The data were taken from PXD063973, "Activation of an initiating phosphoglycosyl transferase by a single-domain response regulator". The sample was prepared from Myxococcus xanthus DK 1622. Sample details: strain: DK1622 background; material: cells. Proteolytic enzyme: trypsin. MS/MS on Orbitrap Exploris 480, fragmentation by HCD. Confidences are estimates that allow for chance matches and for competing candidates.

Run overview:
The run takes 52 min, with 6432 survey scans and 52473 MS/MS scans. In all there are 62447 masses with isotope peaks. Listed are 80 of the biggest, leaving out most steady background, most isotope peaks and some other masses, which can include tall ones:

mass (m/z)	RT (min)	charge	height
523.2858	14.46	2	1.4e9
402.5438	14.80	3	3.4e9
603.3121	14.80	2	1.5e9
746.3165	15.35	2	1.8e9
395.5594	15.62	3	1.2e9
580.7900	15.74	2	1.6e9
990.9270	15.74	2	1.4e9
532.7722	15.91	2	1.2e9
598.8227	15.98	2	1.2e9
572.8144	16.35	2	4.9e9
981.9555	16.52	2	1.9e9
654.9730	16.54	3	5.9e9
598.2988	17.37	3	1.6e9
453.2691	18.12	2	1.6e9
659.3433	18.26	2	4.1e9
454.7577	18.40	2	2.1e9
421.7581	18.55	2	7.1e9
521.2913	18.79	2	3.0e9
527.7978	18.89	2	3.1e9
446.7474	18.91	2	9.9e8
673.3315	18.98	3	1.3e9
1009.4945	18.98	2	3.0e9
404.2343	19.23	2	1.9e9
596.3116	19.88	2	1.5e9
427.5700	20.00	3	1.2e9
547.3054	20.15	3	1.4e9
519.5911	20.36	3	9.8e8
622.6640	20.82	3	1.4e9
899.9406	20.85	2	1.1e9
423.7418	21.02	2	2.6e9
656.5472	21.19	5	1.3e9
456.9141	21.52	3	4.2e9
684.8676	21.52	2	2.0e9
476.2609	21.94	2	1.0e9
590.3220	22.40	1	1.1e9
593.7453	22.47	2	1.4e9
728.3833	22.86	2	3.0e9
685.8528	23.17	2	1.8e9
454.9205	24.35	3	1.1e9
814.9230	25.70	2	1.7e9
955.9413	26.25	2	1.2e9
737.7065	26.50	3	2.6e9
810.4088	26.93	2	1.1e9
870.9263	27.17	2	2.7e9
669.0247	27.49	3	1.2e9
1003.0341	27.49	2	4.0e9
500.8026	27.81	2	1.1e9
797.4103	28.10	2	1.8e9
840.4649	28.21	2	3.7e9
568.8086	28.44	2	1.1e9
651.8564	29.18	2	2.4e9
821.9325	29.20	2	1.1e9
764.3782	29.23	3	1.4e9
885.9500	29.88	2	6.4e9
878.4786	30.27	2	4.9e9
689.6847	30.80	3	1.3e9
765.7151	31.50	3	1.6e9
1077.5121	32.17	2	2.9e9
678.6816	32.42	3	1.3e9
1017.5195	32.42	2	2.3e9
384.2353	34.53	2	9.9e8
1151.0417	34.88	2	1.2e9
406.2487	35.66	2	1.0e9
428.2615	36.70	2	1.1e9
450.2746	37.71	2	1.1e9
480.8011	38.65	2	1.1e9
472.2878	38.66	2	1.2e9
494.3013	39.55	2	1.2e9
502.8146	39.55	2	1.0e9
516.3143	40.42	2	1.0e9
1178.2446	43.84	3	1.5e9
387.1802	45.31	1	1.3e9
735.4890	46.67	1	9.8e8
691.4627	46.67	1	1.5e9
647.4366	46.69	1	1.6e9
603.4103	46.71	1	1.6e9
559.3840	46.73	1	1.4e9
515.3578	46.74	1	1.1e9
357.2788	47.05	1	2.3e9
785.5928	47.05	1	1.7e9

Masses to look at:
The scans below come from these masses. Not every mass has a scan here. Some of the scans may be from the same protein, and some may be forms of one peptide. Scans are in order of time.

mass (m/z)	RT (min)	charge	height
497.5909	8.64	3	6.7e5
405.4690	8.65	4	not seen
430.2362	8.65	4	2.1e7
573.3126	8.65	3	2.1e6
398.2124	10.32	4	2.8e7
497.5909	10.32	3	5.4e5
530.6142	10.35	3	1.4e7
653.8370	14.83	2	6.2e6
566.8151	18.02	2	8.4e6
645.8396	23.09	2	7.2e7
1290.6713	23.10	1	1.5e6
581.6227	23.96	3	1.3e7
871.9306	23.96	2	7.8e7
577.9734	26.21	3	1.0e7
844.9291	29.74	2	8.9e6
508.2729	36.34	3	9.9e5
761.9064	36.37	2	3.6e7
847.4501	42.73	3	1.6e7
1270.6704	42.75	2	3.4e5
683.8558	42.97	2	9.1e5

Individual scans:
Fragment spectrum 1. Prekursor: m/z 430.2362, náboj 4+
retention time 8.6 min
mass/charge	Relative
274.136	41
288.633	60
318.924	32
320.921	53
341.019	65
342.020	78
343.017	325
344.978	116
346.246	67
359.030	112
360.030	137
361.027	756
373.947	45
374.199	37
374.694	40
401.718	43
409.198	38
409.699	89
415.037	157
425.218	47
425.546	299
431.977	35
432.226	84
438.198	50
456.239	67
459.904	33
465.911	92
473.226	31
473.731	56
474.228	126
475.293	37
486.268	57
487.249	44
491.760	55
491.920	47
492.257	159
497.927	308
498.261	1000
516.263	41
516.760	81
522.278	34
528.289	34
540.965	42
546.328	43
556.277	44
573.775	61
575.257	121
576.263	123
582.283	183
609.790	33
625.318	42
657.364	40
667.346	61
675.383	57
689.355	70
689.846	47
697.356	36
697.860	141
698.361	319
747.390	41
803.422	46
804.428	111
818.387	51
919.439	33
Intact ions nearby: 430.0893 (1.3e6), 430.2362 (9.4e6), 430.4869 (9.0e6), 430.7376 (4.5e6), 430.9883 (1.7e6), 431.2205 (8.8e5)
First choice: VKPPQDHIEQAEAKK, 90%
Assignments: 346.246 -> y3 | 401.718 -> b7++ | 475.293 -> y4 | 546.328 -> y5 | 657.364 -> y6-NH3 | 697.356 -> y12++ | 803.422 -> y7

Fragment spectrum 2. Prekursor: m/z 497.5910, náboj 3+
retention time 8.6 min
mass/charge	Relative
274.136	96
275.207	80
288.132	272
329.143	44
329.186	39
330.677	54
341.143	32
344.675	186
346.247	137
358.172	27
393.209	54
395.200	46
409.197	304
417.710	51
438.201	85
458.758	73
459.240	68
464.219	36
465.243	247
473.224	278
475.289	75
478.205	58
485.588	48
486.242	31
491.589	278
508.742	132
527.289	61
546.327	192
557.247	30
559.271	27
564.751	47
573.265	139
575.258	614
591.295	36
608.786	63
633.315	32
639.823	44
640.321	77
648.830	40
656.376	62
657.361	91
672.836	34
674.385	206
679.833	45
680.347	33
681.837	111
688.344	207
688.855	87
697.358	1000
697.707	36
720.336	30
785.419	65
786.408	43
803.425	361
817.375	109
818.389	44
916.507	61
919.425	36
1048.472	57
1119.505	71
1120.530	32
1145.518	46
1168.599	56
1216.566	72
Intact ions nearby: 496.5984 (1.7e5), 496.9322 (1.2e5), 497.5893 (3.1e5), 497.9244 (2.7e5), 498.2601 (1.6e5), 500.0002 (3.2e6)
Compared with scan 1, this peptide measures about 227.16 Da lighter. The peaks in common include that scan's y3, y4, y5, y7 and y12++. Moved by the same mass, divided by the ion's charge: that scan's b7++ to 288.132 (b5++ here).
First choice: PPQDHIEQAEAKK, 99%
Assignments: 275.207 -> y2 | 288.132 -> b5++ | 329.186 -> y6-NH3++ | 341.143 -> int(PQD) | 344.675 -> b6++ | 346.247 -> y3 | 393.209 -> y7-H2O++ | 409.197 -> b7++ | 438.201 -> b4 | 458.758 -> y8++ | 464.219 -> b8-H2O++ | 465.243 -> y12+++ | 473.224 -> b8++ | 475.289 -> y4 | 478.205 -> int(PQDH) | 491.589 -> prec-H2O+++ | 508.742 -> b9++ | 527.289 -> y9++ | 546.327 -> y5 | 557.247 -> b5-H2O | 564.751 -> b10-NH3++ | 573.265 -> b10++ | 575.258 -> b5 | 608.786 -> b11++ | 639.823 -> y11-H2O++ | 640.321 -> y11-NH3++ | 648.830 -> y11++ | 656.376 -> y6-H2O | 657.361 -> y6-NH3 | 672.836 -> b12++ | 674.385 -> y6 | 688.344 -> b6 | 688.855 -> y12-NH3++ | 697.358 -> y12++ | 720.336 -> int(PQDHIE) | 785.419 -> y7-H2O | 786.408 -> y7-NH3 | 803.425 -> y7 | 817.375 -> b7 | 916.507 -> y8 | 1145.518 -> b10 | 1168.599 -> y10 | 1216.566 -> b11

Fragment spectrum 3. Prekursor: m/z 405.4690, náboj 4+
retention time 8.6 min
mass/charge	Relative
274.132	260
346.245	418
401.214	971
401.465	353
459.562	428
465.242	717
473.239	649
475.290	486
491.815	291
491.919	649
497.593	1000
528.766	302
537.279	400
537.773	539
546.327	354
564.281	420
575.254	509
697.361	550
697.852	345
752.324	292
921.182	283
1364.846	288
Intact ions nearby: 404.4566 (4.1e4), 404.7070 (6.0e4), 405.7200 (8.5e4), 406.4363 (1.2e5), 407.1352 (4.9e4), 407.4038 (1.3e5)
Relative to scan 1, the neutral mass is about 99.07 Da lighter. Shared peaks include that scan's y3, y4, y5 and y12++.
First choice: KPPQDHIEQAEAKK, 90%
Assignments: 346.245 -> y3 | 401.214 -> prec-NH3++++ | 401.465 -> prec-NH3++++ M+1 | 465.242 -> y12+++ | 473.239 -> b8++ | 475.290 -> y4 | 497.593 -> y13+++ | 528.766 -> b9-NH3++ | 537.279 -> b9++ | 546.327 -> y5 | 564.281 -> b10-NH3++ | 697.361 -> y12++

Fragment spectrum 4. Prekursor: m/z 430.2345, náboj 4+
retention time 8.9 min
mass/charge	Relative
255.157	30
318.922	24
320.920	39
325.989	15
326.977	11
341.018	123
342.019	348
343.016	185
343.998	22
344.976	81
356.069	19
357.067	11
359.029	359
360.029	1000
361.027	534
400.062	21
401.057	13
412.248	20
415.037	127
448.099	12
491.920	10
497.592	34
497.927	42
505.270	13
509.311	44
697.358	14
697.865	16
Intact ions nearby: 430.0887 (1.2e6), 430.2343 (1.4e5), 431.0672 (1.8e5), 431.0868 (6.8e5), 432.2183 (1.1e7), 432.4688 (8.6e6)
First choice: VKPPQDHIEQAEAKK, 60%; or other, 40%
Assignments: 497.592 -> y13+++ | 497.927 -> y13+++ M+1 | 697.358 -> y12++ | 697.865 -> y12++ M+1

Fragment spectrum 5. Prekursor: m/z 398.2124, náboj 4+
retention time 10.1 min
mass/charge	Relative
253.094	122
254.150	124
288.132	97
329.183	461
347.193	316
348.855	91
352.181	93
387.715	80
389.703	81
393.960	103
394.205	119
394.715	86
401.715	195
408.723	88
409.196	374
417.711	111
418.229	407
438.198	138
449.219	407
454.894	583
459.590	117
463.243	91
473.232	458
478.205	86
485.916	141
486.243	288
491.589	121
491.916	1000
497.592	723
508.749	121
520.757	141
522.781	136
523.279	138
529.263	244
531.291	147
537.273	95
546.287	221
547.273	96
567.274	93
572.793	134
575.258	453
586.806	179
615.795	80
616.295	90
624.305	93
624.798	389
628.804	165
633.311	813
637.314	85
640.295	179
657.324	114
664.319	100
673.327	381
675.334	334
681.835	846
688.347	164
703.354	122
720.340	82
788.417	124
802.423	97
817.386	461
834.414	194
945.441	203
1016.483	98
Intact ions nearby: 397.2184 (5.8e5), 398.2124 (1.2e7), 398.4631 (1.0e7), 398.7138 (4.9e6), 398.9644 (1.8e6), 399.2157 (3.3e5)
Compared with scan 1, the neutral mass is about 128.10 Da lighter. Shared peaks include scan 1's b7++. Moved by the same mass, divided by the ion's charge: that scan's y4 to 347.193 (y3 here), y5 to 418.229 (y4 here), y7 to 675.334 (y6 here), y12++ to 633.311 (y11++ here).
First choice: VKPPQDHIEQAEAK, 99%
Assignments: 253.094 -> int(DH) | 329.183 -> y3-H2O | 347.193 -> y3 | 348.855 -> b9+++ | 393.960 -> prec-NH3++++ | 394.715 -> y7++ | 401.715 -> b7++ | 418.229 -> y4 | 438.198 -> int(PPQD) | 454.894 -> y12+++ | 463.243 -> y8++ | 478.205 -> int(PQDH) | 497.592 -> y13+++ | 520.757 -> y9++ | 522.781 -> b9++ | 523.279 -> b9++ M+1 | 529.263 -> y5-NH3 | 546.287 -> y5 | 575.258 -> int(PPQDH) | 586.806 -> b10++ | 624.305 -> y11-H2O++ | 624.798 -> y11-NH3++ | 633.311 -> y11++ | 657.324 -> y6-H2O | 673.327 -> y12-NH3++ | 675.334 -> y6 | 681.835 -> y12++ | 688.347 -> int(PPQDHI) | 788.417 -> y7 | 802.423 -> b7

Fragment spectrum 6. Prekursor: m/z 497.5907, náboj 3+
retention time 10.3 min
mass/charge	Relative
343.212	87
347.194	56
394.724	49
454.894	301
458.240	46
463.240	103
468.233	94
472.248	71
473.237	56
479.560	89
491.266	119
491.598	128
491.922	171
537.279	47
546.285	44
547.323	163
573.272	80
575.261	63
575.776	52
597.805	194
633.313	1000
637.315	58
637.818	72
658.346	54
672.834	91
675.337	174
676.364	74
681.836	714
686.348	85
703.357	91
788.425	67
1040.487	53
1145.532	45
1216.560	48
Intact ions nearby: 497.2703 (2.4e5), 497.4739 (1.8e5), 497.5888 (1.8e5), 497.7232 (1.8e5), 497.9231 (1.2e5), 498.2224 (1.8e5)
Compared with scan 5, the neutral mass is about 99.07 Da lighter. The two peak together, so the shorter may have broken off the longer in the ion source. The peaks in common include scan 5's y3, y5, y6, y7, y8++, y11++, y12++ and y12+++. Moved by the same mass, divided by the ion's charge: that scan's b7 to 703.357 (b6 here), b9++ to 473.237 (b8++ here), b10++ to 537.279 (b9++ here).
First choice: KPPQDHIEQAEAK, 99%
Assignments: 347.194 -> y3 | 454.894 -> y12+++ | 463.240 -> y8++ | 473.237 -> b8++ | 491.922 -> prec-NH3+++ | 537.279 -> b9++ | 546.285 -> y5 | 575.261 -> int(PPQDH) | 575.776 -> y10-H2O++ | 633.313 -> y11++ | 637.315 -> b11++ | 637.818 -> b11++ M+1 | 672.834 -> b12++ | 675.337 -> y6 | 681.836 -> y12++ | 703.357 -> b6 | 788.425 -> y7 | 1040.487 -> y9

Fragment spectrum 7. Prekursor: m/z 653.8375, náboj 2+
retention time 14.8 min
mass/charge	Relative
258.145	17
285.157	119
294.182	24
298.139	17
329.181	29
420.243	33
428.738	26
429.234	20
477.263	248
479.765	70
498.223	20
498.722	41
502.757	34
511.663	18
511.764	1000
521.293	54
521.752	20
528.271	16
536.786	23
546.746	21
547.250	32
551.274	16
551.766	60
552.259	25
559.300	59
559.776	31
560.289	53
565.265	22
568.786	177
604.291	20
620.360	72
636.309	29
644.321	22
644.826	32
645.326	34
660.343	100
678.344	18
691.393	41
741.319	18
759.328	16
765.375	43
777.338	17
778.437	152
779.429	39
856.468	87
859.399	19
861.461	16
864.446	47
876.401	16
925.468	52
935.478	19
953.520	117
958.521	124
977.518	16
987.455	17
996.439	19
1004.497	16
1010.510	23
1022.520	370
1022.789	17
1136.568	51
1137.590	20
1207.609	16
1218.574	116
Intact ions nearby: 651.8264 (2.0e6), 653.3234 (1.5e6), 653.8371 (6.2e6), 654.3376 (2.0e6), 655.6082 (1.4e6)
First choice: VANPM[+15.9949]SAVTSSVK, 99%
Assignments: 258.145 -> int(SAV) | 285.157 -> b3 | 420.243 -> y4 | 479.765 -> y10-CH4SO++ | 502.757 -> y10-H2O++ | 511.764 -> y10++ | 521.293 -> y5 | 536.786 -> y11-CH4SO++ | 559.776 -> y11-H2O++ | 568.786 -> y11++ | 604.291 -> y12++ | 620.360 -> y6 | 644.826 -> prec-H2O++ | 645.326 -> prec-NH3++ | 691.393 -> y7 | 778.437 -> y8 | 925.468 -> y9 | 958.521 -> y10-CH4SO | 1004.497 -> y10-H2O | 1022.520 -> y10 | 1136.568 -> y11 | 1207.609 -> y12
Further peaks fit a co-eluting peptide: GSGSTATNTVQPPVTGGAAQR (3+, m/z 653.00): 559.300 -> y6 | 660.343 -> y7 | 777.338 -> b9 | 856.468 -> y9 | 953.520 -> y10

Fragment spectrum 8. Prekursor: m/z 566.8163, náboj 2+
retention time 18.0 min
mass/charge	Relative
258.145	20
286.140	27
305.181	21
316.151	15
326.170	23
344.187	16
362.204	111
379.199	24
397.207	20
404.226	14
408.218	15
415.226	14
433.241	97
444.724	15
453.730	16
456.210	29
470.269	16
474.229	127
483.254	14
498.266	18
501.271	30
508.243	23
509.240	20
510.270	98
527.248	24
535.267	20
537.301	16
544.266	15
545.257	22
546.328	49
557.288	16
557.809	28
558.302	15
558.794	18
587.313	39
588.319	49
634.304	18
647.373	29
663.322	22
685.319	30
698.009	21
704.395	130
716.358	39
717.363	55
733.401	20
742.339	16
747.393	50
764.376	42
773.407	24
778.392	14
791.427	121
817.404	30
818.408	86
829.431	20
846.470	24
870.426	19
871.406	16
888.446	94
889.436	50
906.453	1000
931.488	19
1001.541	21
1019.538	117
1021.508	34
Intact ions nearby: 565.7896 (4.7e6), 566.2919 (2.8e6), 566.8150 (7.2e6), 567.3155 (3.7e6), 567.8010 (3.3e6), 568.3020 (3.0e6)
First choice: LLN[+0.9840]SGTLAGTGK, 99%
Assignments: 305.181 -> y3 | 316.151 -> int(LN[+0.9840]S) | 362.204 -> y4 | 415.226 -> y5-H2O | 433.241 -> y5 | 444.724 -> y10-H2O++ | 453.730 -> y10++ | 501.271 -> y11-H2O++ | 510.270 -> y11++ | 546.328 -> y6 | 557.809 -> prec-H2O++ | 558.302 -> prec-NH3++ | 647.373 -> y7 | 704.395 -> y8 | 791.427 -> y9 | 888.446 -> y10-H2O | 906.453 -> y10 | 1019.538 -> y11

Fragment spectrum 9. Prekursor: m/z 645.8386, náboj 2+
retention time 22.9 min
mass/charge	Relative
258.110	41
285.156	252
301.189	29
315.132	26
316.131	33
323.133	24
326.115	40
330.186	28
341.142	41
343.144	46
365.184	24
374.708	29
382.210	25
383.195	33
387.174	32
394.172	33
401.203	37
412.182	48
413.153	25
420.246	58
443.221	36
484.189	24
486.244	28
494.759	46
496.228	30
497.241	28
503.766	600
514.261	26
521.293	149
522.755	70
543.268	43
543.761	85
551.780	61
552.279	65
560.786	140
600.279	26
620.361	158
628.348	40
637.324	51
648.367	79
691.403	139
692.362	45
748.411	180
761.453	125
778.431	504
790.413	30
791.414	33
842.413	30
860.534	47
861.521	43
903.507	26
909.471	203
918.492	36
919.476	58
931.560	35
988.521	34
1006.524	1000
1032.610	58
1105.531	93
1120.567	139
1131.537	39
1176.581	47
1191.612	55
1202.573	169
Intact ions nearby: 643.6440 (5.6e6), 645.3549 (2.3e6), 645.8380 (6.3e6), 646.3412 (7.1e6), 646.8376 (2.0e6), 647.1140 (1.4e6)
Compared with scan 7, the neutral mass is about 16.00 Da lighter. Shared peaks include that scan's b3, y4, y5, y6, y7 and y8. Moved by the same mass, divided by the ion's charge: that scan's y9 to 909.471, y10 to 1006.524, y10++ to 503.766, y11 to 1120.567, y11++ to 560.786.
First choice: VANPMSAVTSSVK, 99%
Assignments: 285.156 -> b3 | 316.131 -> int(PMS) | 343.144 -> int(NPM) | 365.184 -> b4-NH3 | 382.210 -> b4 | 420.246 -> y4 | 494.759 -> y10-H2O++ | 503.766 -> y10++ | 521.293 -> y5 | 551.780 -> y11-H2O++ | 552.279 -> y11-NH3++ | 560.786 -> y11++ | 600.279 -> b6 | 620.361 -> y6 | 637.324 -> prec-NH3++ | 691.403 -> y7 | 778.431 -> y8 | 909.471 -> y9 | 988.521 -> y10-H2O | 1006.524 -> y10 | 1120.567 -> y11 | 1191.612 -> y12
Further peaks fit a co-eluting peptide: EQTAVLSIATTR (2+, m/z 645.36): 258.110 -> b2 | 648.367 -> y6 | 761.453 -> y7 | 931.560 -> y9 | 1032.610 -> y10

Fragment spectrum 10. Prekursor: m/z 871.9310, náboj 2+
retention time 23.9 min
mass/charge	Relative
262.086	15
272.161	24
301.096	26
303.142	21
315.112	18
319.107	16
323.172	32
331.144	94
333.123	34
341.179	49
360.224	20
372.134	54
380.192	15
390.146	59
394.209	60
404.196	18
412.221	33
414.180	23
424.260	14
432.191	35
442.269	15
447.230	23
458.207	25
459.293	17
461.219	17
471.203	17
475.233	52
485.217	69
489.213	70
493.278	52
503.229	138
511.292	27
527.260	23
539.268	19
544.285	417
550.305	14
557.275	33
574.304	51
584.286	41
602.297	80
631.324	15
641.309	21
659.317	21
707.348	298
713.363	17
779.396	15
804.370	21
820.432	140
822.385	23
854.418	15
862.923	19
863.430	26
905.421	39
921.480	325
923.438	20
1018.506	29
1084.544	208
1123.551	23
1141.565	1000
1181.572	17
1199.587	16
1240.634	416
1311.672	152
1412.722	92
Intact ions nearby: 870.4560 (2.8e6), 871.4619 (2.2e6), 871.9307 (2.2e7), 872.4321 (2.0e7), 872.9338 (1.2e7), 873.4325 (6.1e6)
First choice: LGC[+57.0215]TAVGYTIYPGSGAR, 99%
Assignments: 262.086 -> int(C[+57.0215]T) | 272.161 -> int(TAV) | 301.096 -> int(GC[+57.0215]T-H2O) | 315.112 -> int(C[+57.0215]TA-H2O) | 319.107 -> int(GC[+57.0215]T) | 331.144 -> b3 | 333.123 -> int(C[+57.0215]TA) | 390.146 -> int(GC[+57.0215]TA) | 404.196 -> a4 | 414.180 -> b4-H2O | 432.191 -> b4 | 447.230 -> y5 | 475.233 -> a5 | 485.217 -> b5-H2O | 503.229 -> b5 | 527.260 -> y6-NH3 | 544.285 -> y6 | 574.304 -> a6 | 584.286 -> b6-H2O | 602.297 -> b6 | 631.324 -> a7 | 641.309 -> b7-H2O | 659.317 -> b7 | 707.348 -> y7 | 804.370 -> b8-H2O | 820.432 -> y8 | 822.385 -> b8 | 862.923 -> prec-H2O++ | 863.430 -> prec-H2O++ M+1 | 905.421 -> b9-H2O | 921.480 -> y9 | 923.438 -> b9 | 1018.506 -> b10-H2O | 1084.544 -> y10 | 1123.551 -> y11-H2O | 1141.565 -> y11 | 1181.572 -> b11-H2O | 1199.587 -> b11 | 1240.634 -> y12 | 1311.672 -> y13 | 1412.722 -> y14

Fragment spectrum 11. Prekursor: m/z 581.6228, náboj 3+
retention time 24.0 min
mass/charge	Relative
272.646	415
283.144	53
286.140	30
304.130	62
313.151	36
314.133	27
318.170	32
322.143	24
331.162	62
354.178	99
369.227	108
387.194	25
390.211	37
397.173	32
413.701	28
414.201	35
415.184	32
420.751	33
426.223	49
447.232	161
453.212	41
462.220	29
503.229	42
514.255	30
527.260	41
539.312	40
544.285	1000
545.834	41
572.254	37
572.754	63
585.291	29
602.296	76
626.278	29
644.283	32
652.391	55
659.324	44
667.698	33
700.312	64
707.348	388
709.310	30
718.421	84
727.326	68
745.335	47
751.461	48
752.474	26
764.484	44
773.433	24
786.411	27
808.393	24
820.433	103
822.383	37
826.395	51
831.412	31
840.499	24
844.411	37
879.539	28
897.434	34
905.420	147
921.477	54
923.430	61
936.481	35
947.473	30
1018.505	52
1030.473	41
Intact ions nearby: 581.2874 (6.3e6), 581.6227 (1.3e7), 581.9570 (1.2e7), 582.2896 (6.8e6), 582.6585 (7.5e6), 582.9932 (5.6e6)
The same neutral mass as scan 10, at another charge and at about the same time. The peaks in common include scan 10's b7, b8, b9, y5, y6, y7, y8 and y9.
First choice: LGC[+57.0215]TAVGYTIYPGSGAR, 99%
Assignments: 272.646 -> y6++ | 304.130 -> int(GYT-H2O) | 322.143 -> int(GYT) | 354.178 -> y7++ | 390.211 -> y4 | 447.232 -> y5 | 503.229 -> b5 | 527.260 -> y6-NH3 | 544.285 -> y6 | 602.296 -> b6 | 659.324 -> b7 | 707.348 -> y7 | 820.433 -> y8 | 822.383 -> b8 | 905.420 -> b9-H2O | 921.477 -> y9 | 923.430 -> b9 | 1018.505 -> b10-H2O

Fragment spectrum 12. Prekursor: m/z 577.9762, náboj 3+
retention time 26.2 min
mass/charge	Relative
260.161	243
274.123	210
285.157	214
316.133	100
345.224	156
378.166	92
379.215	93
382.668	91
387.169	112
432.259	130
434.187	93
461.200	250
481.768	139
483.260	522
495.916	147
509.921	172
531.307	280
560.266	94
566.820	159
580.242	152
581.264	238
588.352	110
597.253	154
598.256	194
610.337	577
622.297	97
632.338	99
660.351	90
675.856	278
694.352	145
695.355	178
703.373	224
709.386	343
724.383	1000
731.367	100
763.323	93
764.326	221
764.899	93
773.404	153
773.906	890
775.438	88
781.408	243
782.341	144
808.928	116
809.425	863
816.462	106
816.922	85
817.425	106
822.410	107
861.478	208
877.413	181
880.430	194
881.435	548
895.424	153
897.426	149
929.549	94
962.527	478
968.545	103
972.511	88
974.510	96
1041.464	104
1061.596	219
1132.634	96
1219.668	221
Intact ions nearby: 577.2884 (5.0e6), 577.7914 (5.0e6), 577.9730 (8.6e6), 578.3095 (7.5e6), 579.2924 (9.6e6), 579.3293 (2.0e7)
Relative to scan 9, the neutral mass is about 441.24 Da heavier. The peaks in common include scan 9's b3. Shifted by that mass: scan 9's y4 to 861.478 (y8 here), y5 to 962.527 (y9 here), y6 to 1061.596 (y10 here), y7 to 1132.634 (y11 here), y8 to 1219.668 (y12 here).
First choice: VANPMSAVTSSVKDAVR, 99%
Assignments: 285.157 -> b3 | 316.133 -> int(PMS) | 345.224 -> y3 | 379.215 -> y7-NH3++ | 387.169 -> int(PMSA) | 481.768 -> y9++ | 483.260 -> y14+++ | 531.307 -> y10++ | 566.820 -> y11++ | 588.352 -> y5 | 610.337 -> y12++ | 675.856 -> y13++ | 694.352 -> b14++ | 724.383 -> y14++ | 781.408 -> y15++ | 816.922 -> y16++ | 817.425 -> y16++ M+1 | 861.478 -> y8 | 962.527 -> y9 | 1061.596 -> y10 | 1132.634 -> y11 | 1219.668 -> y12

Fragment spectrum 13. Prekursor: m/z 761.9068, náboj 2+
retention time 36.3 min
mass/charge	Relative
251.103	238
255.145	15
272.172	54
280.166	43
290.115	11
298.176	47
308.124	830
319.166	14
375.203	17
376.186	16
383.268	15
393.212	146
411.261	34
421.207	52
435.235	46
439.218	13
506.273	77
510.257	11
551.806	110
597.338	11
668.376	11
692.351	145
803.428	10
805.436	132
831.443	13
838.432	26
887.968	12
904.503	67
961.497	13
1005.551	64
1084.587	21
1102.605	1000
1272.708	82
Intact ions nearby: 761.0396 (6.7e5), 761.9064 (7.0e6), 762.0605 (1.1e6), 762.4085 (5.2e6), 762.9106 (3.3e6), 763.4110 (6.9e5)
First choice: SYGLPTVLWAYPR, 99%
Assignments: 251.103 -> b2 | 255.145 -> y2-NH3 | 272.172 -> y2 | 280.166 -> int(PTV-H2O) | 290.115 -> b3-H2O | 298.176 -> int(PTV) | 308.124 -> b3 | 393.212 -> a4 | 411.261 -> int(LPTV) | 421.207 -> b4 | 435.235 -> y3 | 506.273 -> y4 | 551.806 -> y9++ | 597.338 -> int(PTVLW) | 668.376 -> int(PTVLWA) | 692.351 -> y5 | 805.436 -> y6 | 904.503 -> y7 | 1005.551 -> y8 | 1084.587 -> y9-H2O | 1102.605 -> y9 | 1272.708 -> y11

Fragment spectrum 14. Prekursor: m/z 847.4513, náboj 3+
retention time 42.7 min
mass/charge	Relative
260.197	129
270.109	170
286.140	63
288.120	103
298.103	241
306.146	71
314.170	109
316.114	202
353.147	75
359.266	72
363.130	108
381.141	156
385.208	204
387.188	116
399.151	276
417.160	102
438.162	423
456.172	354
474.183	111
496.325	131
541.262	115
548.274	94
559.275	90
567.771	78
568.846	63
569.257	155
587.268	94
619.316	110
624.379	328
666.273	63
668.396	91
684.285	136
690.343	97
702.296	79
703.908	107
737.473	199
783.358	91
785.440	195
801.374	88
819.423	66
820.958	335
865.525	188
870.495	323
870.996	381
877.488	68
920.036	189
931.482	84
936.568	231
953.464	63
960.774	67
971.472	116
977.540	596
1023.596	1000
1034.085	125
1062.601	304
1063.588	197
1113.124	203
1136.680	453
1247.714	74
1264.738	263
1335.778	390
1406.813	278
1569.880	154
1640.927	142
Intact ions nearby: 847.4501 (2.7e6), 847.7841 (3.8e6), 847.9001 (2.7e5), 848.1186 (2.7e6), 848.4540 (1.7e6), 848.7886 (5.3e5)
First choice: EGETGIDVVAYAAQISAQLGAHVIK, 99%
Assignments: 260.197 -> y2 | 286.140 -> int(GID) | 288.120 -> a3 | 298.103 -> b3-H2O | 306.146 -> int(AYA) | 314.170 -> int(DVV) | 316.114 -> b3 | 359.266 -> y3 | 385.208 -> int(GIDV) | 387.188 -> int(TGID) | 399.151 -> b4-H2O | 417.160 -> b4 | 456.172 -> b5-H2O | 474.183 -> b5 | 496.325 -> y4 | 559.275 -> a6 | 568.846 -> y11++ | 569.257 -> b6-H2O | 587.268 -> b6 | 624.379 -> y6 | 668.396 -> y13++ | 684.285 -> b7-H2O | 702.296 -> b7 | 703.908 -> y14++ | 737.473 -> y7 | 783.358 -> b8-H2O | 785.440 -> y15++ | 801.374 -> b8 | 820.958 -> y16++ | 865.525 -> y8 | 870.495 -> y17++ | 870.996 -> y17++ M+1 | 920.036 -> y18++ | 936.568 -> y9 | 953.464 -> b10-H2O | 971.472 -> b10 | 977.540 -> y19++ | 1023.596 -> y10 | 1034.085 -> y20++ | 1062.601 -> y21++ | 1113.124 -> y22++ | 1136.680 -> y11 | 1247.714 -> y12-NH3 | 1264.738 -> y12 | 1335.778 -> y13 | 1406.813 -> y14 | 1569.880 -> y15 | 1640.927 -> y16

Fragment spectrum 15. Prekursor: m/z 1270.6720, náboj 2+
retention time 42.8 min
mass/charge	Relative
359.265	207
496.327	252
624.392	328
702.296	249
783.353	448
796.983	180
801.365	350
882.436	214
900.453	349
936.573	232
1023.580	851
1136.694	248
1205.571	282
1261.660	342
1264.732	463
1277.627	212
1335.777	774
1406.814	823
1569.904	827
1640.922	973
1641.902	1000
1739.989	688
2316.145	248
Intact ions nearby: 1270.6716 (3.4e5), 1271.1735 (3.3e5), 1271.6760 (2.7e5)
The same neutral mass as scan 14, at another charge and at about the same time. Shared peaks include that scan's y9, y10, y11, y12, y13, y14, y15 and y16.
First choice: EGETGIDVVAYAAQISAQLGAHVIK, 99%
Assignments: 359.265 -> y3 | 496.327 -> y4 | 624.392 -> y6 | 702.296 -> b7 | 783.353 -> b8-H2O | 801.365 -> b8 | 882.436 -> b9-H2O | 936.573 -> y9 | 1023.580 -> y10 | 1136.694 -> y11 | 1205.571 -> b12 | 1261.660 -> prec-H2O++ | 1264.732 -> y12 | 1335.777 -> y13 | 1406.814 -> y14 | 1569.904 -> y15 | 1640.922 -> y16 | 1739.989 -> y17

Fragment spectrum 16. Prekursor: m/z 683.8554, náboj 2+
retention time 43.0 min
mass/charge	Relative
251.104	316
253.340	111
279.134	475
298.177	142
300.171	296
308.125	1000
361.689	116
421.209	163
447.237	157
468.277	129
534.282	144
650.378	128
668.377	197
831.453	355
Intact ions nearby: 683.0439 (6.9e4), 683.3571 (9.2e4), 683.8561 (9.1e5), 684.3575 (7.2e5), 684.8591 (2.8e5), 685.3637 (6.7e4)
Relative to scan 13, this peptide measures about 156.10 Da lighter. The peaks in common include that scan's b2, b3 and b4. Shifted by that mass: that scan's y3 to 279.134 (y2 here).
First choice: SYGLPTVLWAYP, 85%; or other, 15%
Assignments: 251.104 -> b2 | 279.134 -> y2 | 298.177 -> int(PTV) | 300.171 -> int(LW) | 308.125 -> b3 | 421.209 -> b4 | 668.377 -> int(PTVLWA)

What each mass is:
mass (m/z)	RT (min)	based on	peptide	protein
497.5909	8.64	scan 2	PPQDHIEQAEAKK	fructose-bisphosphate aldolase (Q1D5Z8)
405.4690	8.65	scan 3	KPPQDHIEQAEAKK	fructose-bisphosphate aldolase (Q1D5Z8)
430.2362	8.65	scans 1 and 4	VKPPQDHIEQAEAKK	fructose-bisphosphate aldolase (Q1D5Z8)
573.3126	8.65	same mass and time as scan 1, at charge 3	VKPPQDHIEQAEAKK	fructose-bisphosphate aldolase (Q1D5Z8)
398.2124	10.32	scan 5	VKPPQDHIEQAEAK	fructose-bisphosphate aldolase (Q1D5Z8)
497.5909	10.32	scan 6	KPPQDHIEQAEAK	fructose-bisphosphate aldolase (Q1D5Z8)
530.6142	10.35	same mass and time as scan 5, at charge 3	VKPPQDHIEQAEAK	fructose-bisphosphate aldolase (Q1D5Z8)
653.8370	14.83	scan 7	VANPM[+15.9949]SAVTSSVK	fructose-bisphosphate aldolase (Q1D5Z8)
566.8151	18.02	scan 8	LLN[+0.9840]SGTLAGTGK	fructose-bisphosphate aldolase (Q1D5Z8)
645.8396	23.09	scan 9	VANPMSAVTSSVK	fructose-bisphosphate aldolase (Q1D5Z8)
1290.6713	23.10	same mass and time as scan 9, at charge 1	VANPMSAVTSSVK	fructose-bisphosphate aldolase (Q1D5Z8)
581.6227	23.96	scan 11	LGC[+57.0215]TAVGYTIYPGSGAR	fructose-bisphosphate aldolase (Q1D5Z8)
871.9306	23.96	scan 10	LGC[+57.0215]TAVGYTIYPGSGAR	fructose-bisphosphate aldolase (Q1D5Z8)
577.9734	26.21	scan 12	VANPMSAVTSSVKDAVR	fructose-bisphosphate aldolase (Q1D5Z8)
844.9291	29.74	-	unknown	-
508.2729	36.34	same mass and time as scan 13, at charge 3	SYGLPTVLWAYPR	fructose-bisphosphate aldolase (Q1D5Z8)
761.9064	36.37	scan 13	SYGLPTVLWAYPR	fructose-bisphosphate aldolase (Q1D5Z8)
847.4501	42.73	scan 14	EGETGIDVVAYAAQISAQLGAHVIK	fructose-bisphosphate aldolase (Q1D5Z8)
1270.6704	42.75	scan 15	EGETGIDVVAYAAQISAQLGAHVIK	fructose-bisphosphate aldolase (Q1D5Z8)
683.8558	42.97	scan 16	SYGLPTVLWAYP	fructose-bisphosphate aldolase (Q1D5Z8)

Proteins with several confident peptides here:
- Scans 1, 2, 3, 5, 6, 7, 8, 9, 10, 11, 12, 13, 14, 15 and 16: 12 peptides of fructose-bisphosphate aldolase (MXAN_3743, Q1D5Z8). These scans cover residues 45-56, 131-164, 180-192 and 198-237 of its 324 residues. Scan 4 may belong here too.